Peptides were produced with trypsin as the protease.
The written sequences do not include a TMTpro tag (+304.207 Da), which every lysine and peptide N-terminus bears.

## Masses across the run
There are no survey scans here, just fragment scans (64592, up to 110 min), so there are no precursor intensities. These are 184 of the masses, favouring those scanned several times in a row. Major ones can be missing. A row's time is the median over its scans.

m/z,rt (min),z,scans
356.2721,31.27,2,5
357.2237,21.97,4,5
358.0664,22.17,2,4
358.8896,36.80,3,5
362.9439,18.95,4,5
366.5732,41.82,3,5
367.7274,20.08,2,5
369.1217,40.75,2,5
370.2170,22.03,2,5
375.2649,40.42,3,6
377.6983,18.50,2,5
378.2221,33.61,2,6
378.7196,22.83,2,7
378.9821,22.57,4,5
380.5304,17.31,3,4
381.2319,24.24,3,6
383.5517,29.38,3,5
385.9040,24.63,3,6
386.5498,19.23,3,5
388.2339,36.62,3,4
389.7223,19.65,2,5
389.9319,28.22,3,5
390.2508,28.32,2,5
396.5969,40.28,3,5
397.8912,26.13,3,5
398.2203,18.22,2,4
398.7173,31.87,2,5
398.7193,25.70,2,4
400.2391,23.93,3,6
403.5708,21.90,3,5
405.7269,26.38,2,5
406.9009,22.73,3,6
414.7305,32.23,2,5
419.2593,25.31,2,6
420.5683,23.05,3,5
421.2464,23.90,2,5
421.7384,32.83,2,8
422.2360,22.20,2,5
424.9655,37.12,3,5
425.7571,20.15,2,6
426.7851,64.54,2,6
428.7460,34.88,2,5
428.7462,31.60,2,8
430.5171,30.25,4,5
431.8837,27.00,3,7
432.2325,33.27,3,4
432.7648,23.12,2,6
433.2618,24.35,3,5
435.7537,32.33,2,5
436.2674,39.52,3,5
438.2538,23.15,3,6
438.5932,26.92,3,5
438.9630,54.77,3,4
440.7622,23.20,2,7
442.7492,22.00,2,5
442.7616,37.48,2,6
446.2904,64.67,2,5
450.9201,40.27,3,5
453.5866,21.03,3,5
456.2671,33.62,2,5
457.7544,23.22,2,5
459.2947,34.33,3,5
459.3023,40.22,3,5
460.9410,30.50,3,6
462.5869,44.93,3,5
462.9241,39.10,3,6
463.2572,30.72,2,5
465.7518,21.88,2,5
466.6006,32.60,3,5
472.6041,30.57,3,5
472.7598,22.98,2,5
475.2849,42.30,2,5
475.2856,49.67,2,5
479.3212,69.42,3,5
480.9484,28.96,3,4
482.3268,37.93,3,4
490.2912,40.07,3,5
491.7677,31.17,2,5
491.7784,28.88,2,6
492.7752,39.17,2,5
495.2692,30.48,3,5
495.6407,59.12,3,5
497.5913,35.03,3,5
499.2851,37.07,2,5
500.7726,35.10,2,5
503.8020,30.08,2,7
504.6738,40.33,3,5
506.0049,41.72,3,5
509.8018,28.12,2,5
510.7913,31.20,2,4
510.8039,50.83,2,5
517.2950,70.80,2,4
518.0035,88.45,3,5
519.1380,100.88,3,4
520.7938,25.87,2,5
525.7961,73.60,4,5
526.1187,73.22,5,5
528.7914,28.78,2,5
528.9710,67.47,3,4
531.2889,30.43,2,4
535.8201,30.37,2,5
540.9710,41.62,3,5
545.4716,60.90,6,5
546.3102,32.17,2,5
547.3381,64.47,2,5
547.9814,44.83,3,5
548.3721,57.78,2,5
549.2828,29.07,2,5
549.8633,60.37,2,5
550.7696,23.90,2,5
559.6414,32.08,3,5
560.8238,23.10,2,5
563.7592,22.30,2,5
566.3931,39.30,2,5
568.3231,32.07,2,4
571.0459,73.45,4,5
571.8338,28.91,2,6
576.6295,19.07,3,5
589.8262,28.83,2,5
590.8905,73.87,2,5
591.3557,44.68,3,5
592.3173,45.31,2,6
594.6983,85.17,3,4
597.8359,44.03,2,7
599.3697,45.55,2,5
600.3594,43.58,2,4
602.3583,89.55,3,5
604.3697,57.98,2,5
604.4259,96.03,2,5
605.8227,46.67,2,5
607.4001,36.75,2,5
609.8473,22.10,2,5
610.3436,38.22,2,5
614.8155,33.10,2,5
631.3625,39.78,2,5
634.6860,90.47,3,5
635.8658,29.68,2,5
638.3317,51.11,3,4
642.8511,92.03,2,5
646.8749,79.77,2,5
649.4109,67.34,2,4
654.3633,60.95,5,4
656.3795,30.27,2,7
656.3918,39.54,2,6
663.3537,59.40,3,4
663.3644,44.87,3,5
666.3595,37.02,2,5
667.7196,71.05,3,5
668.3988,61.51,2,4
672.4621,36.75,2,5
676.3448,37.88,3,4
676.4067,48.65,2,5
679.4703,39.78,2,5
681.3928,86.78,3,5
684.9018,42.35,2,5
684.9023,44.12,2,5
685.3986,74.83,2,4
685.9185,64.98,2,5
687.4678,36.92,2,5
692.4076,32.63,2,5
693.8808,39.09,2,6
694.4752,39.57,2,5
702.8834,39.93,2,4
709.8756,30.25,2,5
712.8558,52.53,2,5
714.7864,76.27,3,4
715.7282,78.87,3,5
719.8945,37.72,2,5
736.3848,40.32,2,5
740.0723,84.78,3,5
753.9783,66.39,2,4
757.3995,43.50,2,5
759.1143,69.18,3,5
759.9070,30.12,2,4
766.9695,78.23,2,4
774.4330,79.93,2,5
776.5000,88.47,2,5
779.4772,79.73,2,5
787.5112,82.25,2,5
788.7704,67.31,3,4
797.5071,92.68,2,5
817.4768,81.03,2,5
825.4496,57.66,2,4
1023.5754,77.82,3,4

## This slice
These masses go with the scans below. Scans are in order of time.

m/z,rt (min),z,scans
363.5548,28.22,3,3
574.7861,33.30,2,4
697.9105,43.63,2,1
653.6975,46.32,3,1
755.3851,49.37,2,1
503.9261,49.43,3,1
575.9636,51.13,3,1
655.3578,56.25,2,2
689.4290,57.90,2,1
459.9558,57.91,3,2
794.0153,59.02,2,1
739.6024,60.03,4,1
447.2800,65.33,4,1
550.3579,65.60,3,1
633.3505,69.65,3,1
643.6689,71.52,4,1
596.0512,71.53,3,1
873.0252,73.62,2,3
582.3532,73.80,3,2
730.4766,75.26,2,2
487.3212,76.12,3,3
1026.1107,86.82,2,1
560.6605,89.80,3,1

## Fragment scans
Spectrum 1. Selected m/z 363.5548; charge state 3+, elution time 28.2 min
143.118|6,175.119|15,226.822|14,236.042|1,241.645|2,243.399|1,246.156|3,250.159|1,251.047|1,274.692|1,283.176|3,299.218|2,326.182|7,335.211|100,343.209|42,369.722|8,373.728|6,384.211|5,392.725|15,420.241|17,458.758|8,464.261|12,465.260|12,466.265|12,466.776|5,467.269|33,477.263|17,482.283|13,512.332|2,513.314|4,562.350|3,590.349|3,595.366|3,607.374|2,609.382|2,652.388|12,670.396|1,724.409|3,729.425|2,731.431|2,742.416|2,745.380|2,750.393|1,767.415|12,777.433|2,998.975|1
Explained peaks:
y1 175.119
y4-NH3^2+ 241.645
y2 246.156
y4^2+ 250.159
y3-NH3 326.182
y6^2+ 335.211
y3 343.209
b4^2+ 373.728
b1 420.241
b2 477.263
y4-NH3 482.283
a3 562.350
b3 590.349
y5-NH3 595.366
y6-NH3 652.388
b4-NH3 729.425
Suggested sequence: N[Deamidated]GLRPAR, probability 0.99

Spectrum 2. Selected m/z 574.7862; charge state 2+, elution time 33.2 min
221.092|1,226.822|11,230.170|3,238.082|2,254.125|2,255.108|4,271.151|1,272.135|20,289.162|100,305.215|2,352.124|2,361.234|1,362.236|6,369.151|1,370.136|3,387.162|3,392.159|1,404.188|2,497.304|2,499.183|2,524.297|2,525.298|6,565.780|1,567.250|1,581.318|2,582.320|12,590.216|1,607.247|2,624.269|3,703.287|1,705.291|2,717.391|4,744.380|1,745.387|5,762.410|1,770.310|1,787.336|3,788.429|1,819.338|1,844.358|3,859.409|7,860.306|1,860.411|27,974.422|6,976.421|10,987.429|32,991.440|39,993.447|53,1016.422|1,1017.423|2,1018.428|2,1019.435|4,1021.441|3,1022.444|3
Explained peaks:
int(YG) 221.092
y2-H2O 271.151
y2-NH3 272.135
y2 289.162
cleaved tag 305.215
b1 362.236
y3-NH3 387.162
y3 404.188
a2 497.304
int(YGYD) 499.183
b2 525.298
prec-H2O^2+ 565.780
y4 567.250
b3 582.320
y5-NH3 607.247
y5 624.269
a4 717.391
b4 745.387
y6-NH3 770.310
y6 787.336
b5 860.411
Suggested sequence: GYGYDNR, probability 0.99

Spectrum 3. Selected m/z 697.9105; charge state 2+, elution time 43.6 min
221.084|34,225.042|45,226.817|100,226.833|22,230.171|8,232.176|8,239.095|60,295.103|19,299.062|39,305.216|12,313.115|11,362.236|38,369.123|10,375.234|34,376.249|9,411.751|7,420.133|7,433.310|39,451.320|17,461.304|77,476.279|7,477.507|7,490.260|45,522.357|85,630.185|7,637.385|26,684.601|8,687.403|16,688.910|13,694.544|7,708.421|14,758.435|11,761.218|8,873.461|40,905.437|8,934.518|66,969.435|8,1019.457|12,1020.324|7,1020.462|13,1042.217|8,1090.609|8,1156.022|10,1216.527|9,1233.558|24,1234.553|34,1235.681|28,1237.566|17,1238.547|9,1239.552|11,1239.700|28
Explained peaks:
cleaved tag 305.216
b1 362.236
a2 433.310
y1 451.320
b2 461.304
y2 522.357
y3 637.385
b4 687.403
prec-H2O^2+ 688.910
y4 708.421
b5 758.435
b6 873.461
y6 934.518
Suggested sequence: GVPEAN[Deamidated]AK, probability 0.99

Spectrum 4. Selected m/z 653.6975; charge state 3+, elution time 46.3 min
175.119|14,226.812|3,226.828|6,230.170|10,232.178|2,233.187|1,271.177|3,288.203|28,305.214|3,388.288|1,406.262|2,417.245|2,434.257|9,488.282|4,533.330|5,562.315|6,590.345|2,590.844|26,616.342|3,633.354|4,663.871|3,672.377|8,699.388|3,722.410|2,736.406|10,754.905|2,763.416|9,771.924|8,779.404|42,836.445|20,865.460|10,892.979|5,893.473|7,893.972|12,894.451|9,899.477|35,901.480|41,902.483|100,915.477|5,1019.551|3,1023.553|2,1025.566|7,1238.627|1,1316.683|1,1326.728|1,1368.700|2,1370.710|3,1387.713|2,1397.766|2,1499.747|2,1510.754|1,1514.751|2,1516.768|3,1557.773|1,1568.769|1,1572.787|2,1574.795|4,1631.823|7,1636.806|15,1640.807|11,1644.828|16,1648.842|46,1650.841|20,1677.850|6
Explained peaks:
y1 175.119
y2-NH3 271.177
y2 288.203
cleaved tag 305.214
a1 406.262
y3 417.245
b1 434.257
y4 488.282
b4^2+ 533.330
b2 562.315
b5^2+ 590.844
y5 616.342
b3 633.354
y8^2+ 663.871
b6^2+ 672.377
y9^2+ 699.388
b7^2+ 736.406
y10-NH3^2+ 754.905
y10^2+ 763.416
b8^2+ 771.924
y6 779.404
b9^2+ 836.445
b10^2+ 892.979
b10^2+ 13C 893.473
b10^2+ 13C2 893.972
y8 1326.728
y9 1397.766
Suggested sequence: EQAKDYQAELR, probability 0.99

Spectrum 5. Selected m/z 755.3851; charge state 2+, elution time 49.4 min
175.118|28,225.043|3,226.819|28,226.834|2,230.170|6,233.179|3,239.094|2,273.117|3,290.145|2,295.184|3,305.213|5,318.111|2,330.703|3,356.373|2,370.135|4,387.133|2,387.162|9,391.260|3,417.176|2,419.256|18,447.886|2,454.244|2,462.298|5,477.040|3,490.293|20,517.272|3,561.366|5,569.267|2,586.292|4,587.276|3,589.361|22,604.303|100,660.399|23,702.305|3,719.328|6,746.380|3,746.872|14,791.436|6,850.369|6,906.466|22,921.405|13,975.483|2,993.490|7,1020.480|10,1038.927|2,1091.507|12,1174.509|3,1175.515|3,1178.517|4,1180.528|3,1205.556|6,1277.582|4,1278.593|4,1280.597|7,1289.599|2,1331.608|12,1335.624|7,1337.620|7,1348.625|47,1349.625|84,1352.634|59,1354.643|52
Explained peaks:
y1 175.118
y2-NH3 273.117
y2 290.145
cleaved tag 305.213
int(AMD) 318.111
y3-NH3 387.162
a1 391.260
y7-NH3^2+ 417.176
b1 419.256
a2 462.298
b2 490.293
y4 517.272
a3 561.366
y5-H2O 586.292
y5-NH3 587.276
b3 589.361
y5 604.303
b4 660.399
y6-NH3 702.305
y6 719.328
prec-H2O^2+ 746.380
prec-NH3^2+ 746.872
b5 791.436
y7 850.369
b6 906.466
y8 921.405
b7-H2O 975.483
b7 993.490
y9 1020.480
y10 1091.507
Suggested sequence: NAVAMDSLNDR, probability 0.99

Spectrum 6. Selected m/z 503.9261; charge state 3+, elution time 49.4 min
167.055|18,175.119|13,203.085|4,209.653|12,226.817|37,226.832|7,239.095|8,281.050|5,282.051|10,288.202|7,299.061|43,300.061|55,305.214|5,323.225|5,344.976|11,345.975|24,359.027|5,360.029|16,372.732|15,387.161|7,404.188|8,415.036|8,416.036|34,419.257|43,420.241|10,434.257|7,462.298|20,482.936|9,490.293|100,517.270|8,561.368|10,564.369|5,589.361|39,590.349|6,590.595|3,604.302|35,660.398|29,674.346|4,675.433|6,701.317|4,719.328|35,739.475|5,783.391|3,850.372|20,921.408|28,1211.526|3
The same neutral mass as scan 5, at another charge and at about the same time. The peaks in common include scan 5's b3, b4, y1, y4, y5, y6, y7 and y8.
Explained peaks:
y1 175.119
int(AM) 203.085
cleaved tag 305.214
y3-NH3 387.161
y3 404.188
b1 419.257
a2 462.298
b2 490.293
y4 517.270
a3 561.368
b3 589.361
y5 604.302
b4 660.398
y6-H2O 701.317
y6 719.328
y7 850.372
y8 921.408
Suggested sequence: NAVAMDSLNDR, probability 0.99

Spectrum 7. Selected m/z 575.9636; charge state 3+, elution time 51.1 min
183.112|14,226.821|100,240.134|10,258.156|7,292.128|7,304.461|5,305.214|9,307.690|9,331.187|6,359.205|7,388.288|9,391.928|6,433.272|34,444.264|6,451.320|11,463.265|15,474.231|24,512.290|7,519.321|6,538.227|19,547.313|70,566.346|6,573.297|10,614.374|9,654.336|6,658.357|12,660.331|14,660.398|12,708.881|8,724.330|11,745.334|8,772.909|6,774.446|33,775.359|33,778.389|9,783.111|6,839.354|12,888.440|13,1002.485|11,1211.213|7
Explained peaks:
y2-CH4SO 258.156
cleaved tag 305.214
b1 433.272
y4-CH4SO 474.231
a2 519.321
y4 538.227
b2 547.313
y5-CH4SO 573.297
y6-CH4SO 660.331
b3 660.398
y6 724.330
b4 774.446
y7-CH4SO 775.359
y7 839.354
y8-CH4SO 888.440
y9-CH4SO 1002.485
Suggested sequence: QNLNIDSVSEM[Oxidation]R, probability 0.99

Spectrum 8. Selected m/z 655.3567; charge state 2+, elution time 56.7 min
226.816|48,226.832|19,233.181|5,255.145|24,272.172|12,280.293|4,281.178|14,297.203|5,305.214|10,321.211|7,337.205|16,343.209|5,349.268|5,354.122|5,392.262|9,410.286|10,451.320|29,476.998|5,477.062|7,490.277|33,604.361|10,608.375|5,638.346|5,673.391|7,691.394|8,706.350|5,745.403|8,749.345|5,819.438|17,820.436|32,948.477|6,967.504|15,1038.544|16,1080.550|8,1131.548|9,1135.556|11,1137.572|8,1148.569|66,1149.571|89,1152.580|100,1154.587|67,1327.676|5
Explained peaks:
y2-NH3 255.145
y2 272.172
cleaved tag 305.214
y3 343.209
y4 490.277
b3 604.361
b4 691.394
y6 706.350
y7 819.438
b5 820.436
y8 948.477
b6 967.504
b7 1038.544
Suggested sequence: GQ[Deamidated]ISEFAPR, probability 0.99

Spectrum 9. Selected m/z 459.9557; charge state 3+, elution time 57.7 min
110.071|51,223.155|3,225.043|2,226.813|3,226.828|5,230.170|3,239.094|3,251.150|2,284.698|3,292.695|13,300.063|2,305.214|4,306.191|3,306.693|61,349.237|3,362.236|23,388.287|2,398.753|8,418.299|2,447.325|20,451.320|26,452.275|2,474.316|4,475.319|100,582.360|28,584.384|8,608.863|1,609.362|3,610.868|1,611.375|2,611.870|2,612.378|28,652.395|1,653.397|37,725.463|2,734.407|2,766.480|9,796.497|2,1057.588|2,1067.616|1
Explained peaks:
imm(H) 110.071
int(IH-CO) 223.155
int(IH) 251.150
cleaved tag 305.214
b3^2+ 306.693
b1 362.236
b5^2+ 398.753
a2 447.325
y1 451.320
y5^2+ 452.275
b2 475.319
y2 582.360
a3 584.384
b3 612.378
y3 653.397
b4 725.463
y4 766.480
b5 796.497
Suggested sequence: GIHLAMK, probability 0.99

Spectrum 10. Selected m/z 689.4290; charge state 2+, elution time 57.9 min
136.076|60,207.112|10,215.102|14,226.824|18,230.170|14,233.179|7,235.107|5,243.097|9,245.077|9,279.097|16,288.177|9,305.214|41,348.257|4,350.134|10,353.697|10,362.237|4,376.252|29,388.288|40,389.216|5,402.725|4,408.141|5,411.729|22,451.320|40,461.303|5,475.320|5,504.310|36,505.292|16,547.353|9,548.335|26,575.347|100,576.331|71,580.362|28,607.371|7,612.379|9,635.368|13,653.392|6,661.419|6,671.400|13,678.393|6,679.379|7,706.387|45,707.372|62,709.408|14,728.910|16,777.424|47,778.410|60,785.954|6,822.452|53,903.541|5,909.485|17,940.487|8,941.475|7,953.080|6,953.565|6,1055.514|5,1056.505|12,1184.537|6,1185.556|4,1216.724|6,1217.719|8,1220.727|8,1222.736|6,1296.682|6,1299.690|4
Same neutral mass as scan 9, in a different charge state and at about the same time. The peaks in common include that scan's b1, b2, b3, y1 and y3.
Explained peaks:
cleaved tag 305.214
b1 362.237
y1 451.320
b2 475.320
b3 612.379
y3 653.392
y5 903.541
Suggested sequence: GIHLAMK, probability 0.90

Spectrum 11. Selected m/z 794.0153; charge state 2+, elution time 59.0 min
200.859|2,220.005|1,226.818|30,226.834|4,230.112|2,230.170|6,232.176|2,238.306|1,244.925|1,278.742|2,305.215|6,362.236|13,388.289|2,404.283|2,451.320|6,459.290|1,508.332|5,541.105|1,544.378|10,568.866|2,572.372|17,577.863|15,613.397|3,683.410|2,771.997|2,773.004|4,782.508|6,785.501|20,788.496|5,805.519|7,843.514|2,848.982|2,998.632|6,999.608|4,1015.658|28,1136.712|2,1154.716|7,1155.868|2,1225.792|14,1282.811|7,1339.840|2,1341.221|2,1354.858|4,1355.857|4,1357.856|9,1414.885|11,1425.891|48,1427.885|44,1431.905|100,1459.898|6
Explained peaks:
cleaved tag 305.215
b1 362.236
y1 451.320
b2 459.290
y6^2+ 508.332
a3 544.378
b8^2+ 568.866
b3 572.372
y8^2+ 613.397
b5 782.508
prec-NH3^2+ 785.501
y4-NH3 788.496
y4 805.519
y6-NH3 998.632
y6 1015.658
b8 1136.712
y8 1225.792
Suggested sequence: GPIPLPTRK, probability 0.95

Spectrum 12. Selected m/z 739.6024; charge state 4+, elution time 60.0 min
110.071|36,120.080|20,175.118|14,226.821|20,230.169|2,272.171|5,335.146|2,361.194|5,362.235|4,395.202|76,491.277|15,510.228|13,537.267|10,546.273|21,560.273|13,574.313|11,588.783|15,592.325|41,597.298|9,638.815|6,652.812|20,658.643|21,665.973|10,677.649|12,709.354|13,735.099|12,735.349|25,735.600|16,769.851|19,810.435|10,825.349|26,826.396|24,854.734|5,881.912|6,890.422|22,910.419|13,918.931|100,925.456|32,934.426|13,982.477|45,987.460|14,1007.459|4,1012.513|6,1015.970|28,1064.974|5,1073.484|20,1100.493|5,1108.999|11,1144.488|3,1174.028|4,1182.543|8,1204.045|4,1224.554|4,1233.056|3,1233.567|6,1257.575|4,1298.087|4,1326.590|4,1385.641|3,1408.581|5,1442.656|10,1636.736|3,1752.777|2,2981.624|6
Explained peaks:
imm(H) 110.071
imm(F) 120.080
y1 175.118
b1 362.235
y3 395.202
b2 491.277
y4 510.228
b8^2+ 560.273
b3-H2O 574.313
b9^2+ 588.783
b3 592.325
b10^2+ 652.812
y16^3+ 658.643
y17^3+ 677.649
b11^2+ 709.354
prec-H2O^4+ 735.099
prec-NH3^4+ 735.349
prec-NH3^4+ 13C 735.600
y12^2+ 769.851
b5 810.435
y6 825.349
y13^2+ 826.396
y14-NH3^2+ 881.912
y14^2+ 890.422
y15-NH3^2+ 910.419
y15^2+ 918.931
b6 925.456
b7 982.477
y16^2+ 987.460
y17-NH3^2+ 1007.459
y17^2+ 1015.970
y18-NH3^2+ 1064.974
y18^2+ 1073.484
y19-NH3^2+ 1100.493
y19^2+ 1108.999
y20-NH3^2+ 1174.028
y20^2+ 1182.543
y21-NH3^2+ 1224.554
y21^2+ 1233.056
y21^2+ 13C 1233.567
y11-NH3 1408.581
Suggested sequence: GETFADGHGQLLNTNRDWEDGYR, probability 0.99

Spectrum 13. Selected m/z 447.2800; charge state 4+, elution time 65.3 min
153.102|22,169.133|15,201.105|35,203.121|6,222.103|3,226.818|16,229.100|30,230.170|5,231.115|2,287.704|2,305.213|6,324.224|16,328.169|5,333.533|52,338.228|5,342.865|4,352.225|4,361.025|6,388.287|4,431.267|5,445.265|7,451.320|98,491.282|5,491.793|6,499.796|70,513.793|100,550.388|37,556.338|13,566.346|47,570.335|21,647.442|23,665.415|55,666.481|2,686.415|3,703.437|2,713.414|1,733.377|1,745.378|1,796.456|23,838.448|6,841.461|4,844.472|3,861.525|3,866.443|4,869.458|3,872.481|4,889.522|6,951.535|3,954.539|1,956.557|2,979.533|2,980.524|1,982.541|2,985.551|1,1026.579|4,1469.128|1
Explained peaks:
b2^2+ 287.704
cleaved tag 305.213
y3^2+ 324.224
b5^3+ 342.865
b3^2+ 352.225
b4^2+ 445.265
y1 451.320
b5^2+ 513.793
y2 550.388
b6^2+ 570.335
y3 647.442
b3-NH3 686.415
b3 703.437
a4 861.525
b4 889.522
b5 1026.579
Suggested sequence: IREWHLPVK, probability 0.99

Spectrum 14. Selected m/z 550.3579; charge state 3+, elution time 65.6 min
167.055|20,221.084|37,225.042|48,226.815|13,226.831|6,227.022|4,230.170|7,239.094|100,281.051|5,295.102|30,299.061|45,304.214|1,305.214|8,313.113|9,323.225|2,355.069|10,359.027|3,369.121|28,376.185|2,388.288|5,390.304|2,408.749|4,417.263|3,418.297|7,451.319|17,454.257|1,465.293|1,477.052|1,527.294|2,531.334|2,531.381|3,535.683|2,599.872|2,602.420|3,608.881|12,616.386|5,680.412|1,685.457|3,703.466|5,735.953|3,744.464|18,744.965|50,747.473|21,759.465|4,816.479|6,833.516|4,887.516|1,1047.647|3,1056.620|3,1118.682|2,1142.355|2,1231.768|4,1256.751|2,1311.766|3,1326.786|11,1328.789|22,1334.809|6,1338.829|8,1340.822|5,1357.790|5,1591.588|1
Explained peaks:
y2^2+ 304.214
cleaved tag 305.214
a1 390.304
y4-NH3^2+ 408.749
y4^2+ 417.263
b1 418.297
y1 451.319
y5-NH3^2+ 465.293
b2 531.381
b8^2+ 599.872
b3 602.420
y8^2+ 616.386
b4-H2O 685.457
b4 703.466
y4 833.516
y6 1047.647
y7 1118.682
y8 1231.768
Suggested sequence: ILATLPERK, probability 0.90

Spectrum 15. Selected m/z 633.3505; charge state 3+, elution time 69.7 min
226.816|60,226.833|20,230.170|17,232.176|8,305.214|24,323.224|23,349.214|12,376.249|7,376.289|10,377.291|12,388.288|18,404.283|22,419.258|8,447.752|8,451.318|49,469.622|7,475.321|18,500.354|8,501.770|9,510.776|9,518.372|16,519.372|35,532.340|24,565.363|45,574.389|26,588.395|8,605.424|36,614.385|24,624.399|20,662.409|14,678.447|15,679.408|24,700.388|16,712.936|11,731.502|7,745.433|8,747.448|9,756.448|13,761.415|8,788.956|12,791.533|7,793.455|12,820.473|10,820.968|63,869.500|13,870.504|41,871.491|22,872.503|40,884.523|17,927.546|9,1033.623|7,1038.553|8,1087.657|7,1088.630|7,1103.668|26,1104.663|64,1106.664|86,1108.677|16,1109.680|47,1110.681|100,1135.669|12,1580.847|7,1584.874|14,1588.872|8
Explained peaks:
cleaved tag 305.214
b1 419.258
y1 451.318
b2 532.340
y2 614.385
b3 679.408
y3 761.415
b4 793.455
b7 1038.553
Suggested sequence: NLFNTSGVM[Oxidation]YK, probability 0.90

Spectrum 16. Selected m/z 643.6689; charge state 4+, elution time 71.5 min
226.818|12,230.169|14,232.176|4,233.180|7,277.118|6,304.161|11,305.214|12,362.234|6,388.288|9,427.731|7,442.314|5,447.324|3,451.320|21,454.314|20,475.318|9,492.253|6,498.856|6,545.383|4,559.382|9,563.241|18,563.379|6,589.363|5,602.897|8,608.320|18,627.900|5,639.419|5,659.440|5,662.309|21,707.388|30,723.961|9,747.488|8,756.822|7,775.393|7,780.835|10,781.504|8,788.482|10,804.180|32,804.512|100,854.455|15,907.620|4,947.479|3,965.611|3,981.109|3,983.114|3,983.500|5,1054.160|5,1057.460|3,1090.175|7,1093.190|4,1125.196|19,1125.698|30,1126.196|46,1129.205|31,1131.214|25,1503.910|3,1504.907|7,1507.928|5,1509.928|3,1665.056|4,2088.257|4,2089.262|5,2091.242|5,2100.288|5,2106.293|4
Explained peaks:
cleaved tag 305.214
b1 362.234
y2^2+ 442.314
a2 447.324
y1 451.320
b3^2+ 454.314
b2 475.318
y3^2+ 498.856
b5^2+ 559.382
y4^2+ 563.379
b6^2+ 602.897
y5^2+ 627.900
prec-NH3^4+ 639.419
b7^2+ 659.440
b8^2+ 723.961
b9^2+ 788.482
b3 907.620
Suggested sequence: GIKPLSLEEIKK, probability 0.99
Likely also present: STDVFEATLVGSDER, 3+, precursor 644.00. Ions: y2 304.161, y5 563.241, b3 608.320, y6 662.309, b4 707.388, y7 775.393, b5 854.455, y9 947.479, b6 983.500

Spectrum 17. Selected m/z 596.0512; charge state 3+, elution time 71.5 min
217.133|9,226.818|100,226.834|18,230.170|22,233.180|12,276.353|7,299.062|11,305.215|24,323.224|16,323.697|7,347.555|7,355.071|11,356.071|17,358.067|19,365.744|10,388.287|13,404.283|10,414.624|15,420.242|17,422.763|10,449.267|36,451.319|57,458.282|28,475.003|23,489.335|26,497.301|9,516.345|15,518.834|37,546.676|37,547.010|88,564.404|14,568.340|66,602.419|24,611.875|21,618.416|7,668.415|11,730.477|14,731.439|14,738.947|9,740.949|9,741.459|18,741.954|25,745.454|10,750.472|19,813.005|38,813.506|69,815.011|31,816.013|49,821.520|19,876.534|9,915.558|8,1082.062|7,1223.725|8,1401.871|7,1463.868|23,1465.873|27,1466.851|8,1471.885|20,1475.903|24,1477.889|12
Explained peaks:
cleaved tag 305.215
b1 420.242
y1 451.319
b4^2+ 518.834
y2 564.404
b5^2+ 611.875
b6^2+ 668.415
y4 821.520
Suggested sequence: DKIAWLK, probability 0.80

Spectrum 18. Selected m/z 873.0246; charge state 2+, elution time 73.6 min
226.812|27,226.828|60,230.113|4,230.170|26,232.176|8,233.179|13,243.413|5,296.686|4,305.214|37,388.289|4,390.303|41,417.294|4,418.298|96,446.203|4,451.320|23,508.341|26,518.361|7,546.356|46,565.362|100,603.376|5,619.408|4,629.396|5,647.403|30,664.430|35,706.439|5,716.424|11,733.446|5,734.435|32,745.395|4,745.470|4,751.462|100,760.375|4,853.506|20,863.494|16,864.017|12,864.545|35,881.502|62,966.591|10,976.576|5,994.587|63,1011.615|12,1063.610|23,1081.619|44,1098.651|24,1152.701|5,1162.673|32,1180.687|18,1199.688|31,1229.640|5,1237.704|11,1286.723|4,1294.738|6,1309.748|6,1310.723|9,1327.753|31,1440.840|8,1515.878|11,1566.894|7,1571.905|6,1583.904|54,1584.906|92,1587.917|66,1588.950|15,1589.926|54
Explained peaks:
int(QT) 230.113
cleaved tag 305.214
a1 390.303
b1 418.298
y1 451.320
y2 508.341
a2 518.361
b2 546.356
y3 565.362
a3 619.408
b3-H2O 629.396
b3 647.403
y4 664.430
a4 706.439
b4-H2O 716.424
y5-H2O 733.446
b4 734.435
y5 751.462
a5 853.506
b5-H2O 863.494
prec-H2O^2+ 864.017
y6 864.545
b5 881.502
a6 966.591
b6-H2O 976.576
b6 994.587
y7 1011.615
b7-H2O 1063.610
b7 1081.619
y8 1098.651
b8-H2O 1162.673
b8 1180.687
y9 1199.688
b9 1237.704
b10 1294.738
y10-H2O 1309.748
y10-NH3 1310.723
y10 1327.753
Suggested sequence: IQTSFISVGGK, probability 0.99

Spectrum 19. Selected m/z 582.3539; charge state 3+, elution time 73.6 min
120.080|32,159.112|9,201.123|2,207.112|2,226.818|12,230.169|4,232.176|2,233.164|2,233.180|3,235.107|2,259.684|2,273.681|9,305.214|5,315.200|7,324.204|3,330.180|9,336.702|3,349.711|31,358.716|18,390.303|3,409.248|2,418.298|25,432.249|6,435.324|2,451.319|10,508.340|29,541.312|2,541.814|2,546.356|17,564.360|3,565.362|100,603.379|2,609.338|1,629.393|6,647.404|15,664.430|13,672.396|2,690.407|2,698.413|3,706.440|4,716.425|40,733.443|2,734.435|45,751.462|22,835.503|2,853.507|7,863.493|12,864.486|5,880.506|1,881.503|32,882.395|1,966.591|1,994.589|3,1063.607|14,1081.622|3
Same neutral mass as scan 18, at another charge and at about the same time. Recurring here: scan 18's b5, b6, b7, y1, y2, y3, y4 and y5.
Explained peaks:
imm(F) 120.080
int(IS) 201.123
int(SF-CO) 207.112
int(SF) 235.107
cleaved tag 305.214
y4-NH3^2+ 324.204
a1 390.303
b1 418.298
y1 451.319
y2 508.340
y8-NH3^2+ 541.312
y8-NH3^2+ 13C 541.814
b2 546.356
y3 565.362
b3-H2O 629.393
b3 647.404
y4 664.430
a4 706.440
b4-H2O 716.425
b4 734.435
y5 751.462
a5 853.507
b5-H2O 863.493
b5 881.503
a6 966.591
b6 994.589
b7-H2O 1063.607
b7 1081.622
Suggested sequence: IQTSFISVGGK, probability 0.99

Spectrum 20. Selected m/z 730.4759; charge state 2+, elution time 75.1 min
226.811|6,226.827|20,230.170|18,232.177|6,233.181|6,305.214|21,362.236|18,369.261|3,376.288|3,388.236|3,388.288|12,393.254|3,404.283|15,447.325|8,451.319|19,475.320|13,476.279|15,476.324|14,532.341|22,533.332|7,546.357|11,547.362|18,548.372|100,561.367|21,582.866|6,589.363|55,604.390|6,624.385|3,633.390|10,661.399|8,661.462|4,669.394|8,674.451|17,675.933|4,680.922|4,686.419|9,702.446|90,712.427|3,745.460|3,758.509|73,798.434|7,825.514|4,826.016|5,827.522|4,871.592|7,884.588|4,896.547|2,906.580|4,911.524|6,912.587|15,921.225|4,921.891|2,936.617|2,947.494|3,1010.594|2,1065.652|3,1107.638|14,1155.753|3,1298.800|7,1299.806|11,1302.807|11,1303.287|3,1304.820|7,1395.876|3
Explained peaks:
cleaved tag 305.214
b1 362.236
y1 451.319
b2 476.279
y2 548.372
a3 561.367
b3 589.363
y3 661.462
a4 674.451
b4 702.446
y4 758.509
y5 871.592
a6 884.588
b6 912.587
Suggested sequence: GNLIPLPK, probability 0.99

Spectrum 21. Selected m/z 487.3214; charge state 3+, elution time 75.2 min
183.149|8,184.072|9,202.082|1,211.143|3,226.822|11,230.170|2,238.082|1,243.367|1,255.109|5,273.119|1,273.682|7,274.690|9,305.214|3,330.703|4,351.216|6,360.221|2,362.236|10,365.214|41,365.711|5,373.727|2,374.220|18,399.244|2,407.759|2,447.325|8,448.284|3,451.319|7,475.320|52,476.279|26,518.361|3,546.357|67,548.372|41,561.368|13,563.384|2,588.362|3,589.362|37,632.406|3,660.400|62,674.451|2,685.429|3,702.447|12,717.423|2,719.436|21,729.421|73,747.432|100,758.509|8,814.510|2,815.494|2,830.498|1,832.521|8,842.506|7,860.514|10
The same neutral mass as scan 20, in a different charge state and at about the same time. The peaks in common include scan 20's b1, b2, b3, b4, y1, y2 and y4.
Explained peaks:
y2^2+ 274.690
cleaved tag 305.214
b1 362.236
a2 448.284
y1 451.319
b2 476.279
y2 548.372
a3 561.368
b3 589.362
a4 674.451
b4 702.447
y4 758.509
Suggested sequence: GNLIPLPK, probability 0.98

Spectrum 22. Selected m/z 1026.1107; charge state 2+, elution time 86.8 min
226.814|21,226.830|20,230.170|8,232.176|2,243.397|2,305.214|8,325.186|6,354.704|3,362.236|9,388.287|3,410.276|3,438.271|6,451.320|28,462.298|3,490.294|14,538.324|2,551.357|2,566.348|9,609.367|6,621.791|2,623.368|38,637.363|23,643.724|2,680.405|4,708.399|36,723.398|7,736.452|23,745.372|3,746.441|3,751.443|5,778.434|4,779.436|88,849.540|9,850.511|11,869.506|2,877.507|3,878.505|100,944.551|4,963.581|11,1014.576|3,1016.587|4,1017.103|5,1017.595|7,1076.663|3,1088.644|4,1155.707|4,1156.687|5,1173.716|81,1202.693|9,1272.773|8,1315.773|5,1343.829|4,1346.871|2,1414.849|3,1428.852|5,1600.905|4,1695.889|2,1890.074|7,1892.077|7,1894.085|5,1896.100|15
Explained peaks:
cleaved tag 305.214
int(PLN) 325.186
b1 362.236
int(PLNI) 438.271
y1 451.320
a2 462.298
b2 490.294
int(PLNIL) 551.357
y2 566.348
a3 609.367
y3 623.368
b3 637.363
a4 680.405
b4 708.399
y4 736.452
a5 751.443
b5 779.436
y5 849.540
a6 850.511
b6 878.505
y6 963.581
prec-H2O^2+ 1017.103
prec-NH3^2+ 1017.595
y7 1076.663
b8 1088.644
y8-H2O 1155.707
y8-NH3 1156.687
y8 1173.716
b9 1202.693
y9 1272.773
b10 1315.773
y10 1343.829
y11 1414.849
b11 1428.852
b13 1600.905
Suggested sequence: GQFAAVPLNILGDK, probability 0.99

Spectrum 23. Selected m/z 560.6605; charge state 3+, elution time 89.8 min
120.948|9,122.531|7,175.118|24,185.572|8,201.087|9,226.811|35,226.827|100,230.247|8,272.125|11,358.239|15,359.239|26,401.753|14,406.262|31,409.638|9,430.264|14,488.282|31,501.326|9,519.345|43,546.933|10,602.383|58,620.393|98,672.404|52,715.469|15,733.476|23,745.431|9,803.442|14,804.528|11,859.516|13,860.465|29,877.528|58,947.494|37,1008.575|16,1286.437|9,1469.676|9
Explained peaks:
y1 175.118
int(AE) 201.087
int(AEA) 272.125
y3 359.239
b1 406.262
y4 488.282
b2 519.345
b3-H2O 602.383
b3 620.393
y6 672.404
b4-H2O 715.469
b4 733.476
y7 803.442
b6-H2O 859.516
y8 860.465
b6 877.528
y9 947.494
b7 1008.575
Suggested sequence: TLTLSGMLAEAIR, probability 0.99

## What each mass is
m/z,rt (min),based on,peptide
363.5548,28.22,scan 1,N[Deamidated]GLRPAR
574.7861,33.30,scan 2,GYGYDNR
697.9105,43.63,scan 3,GVPEAN[Deamidated]AK
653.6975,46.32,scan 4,EQAKDYQAELR
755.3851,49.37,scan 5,NAVAMDSLNDR
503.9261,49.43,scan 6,NAVAMDSLNDR
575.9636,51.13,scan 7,QNLNIDSVSEM[Oxidation]R
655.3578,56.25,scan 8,GQ[Deamidated]ISEFAPR
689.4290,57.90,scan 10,GIHLAMK
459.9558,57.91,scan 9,GIHLAMK
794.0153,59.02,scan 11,GPIPLPTRK
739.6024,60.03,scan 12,GETFADGHGQLLNTNRDWEDGYR
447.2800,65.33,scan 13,IREWHLPVK
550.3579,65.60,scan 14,ILATLPERK
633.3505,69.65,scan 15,NLFNTSGVM[Oxidation]YK
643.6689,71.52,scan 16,GIKPLSLEEIKK
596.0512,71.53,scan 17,DKIAWLK (uncertain)
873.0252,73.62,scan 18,IQTSFISVGGK
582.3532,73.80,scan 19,IQTSFISVGGK
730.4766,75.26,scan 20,GNLIPLPK
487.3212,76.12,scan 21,GNLIPLPK
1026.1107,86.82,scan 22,GQFAAVPLNILGDK
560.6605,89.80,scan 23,TLTLSGMLAEAIR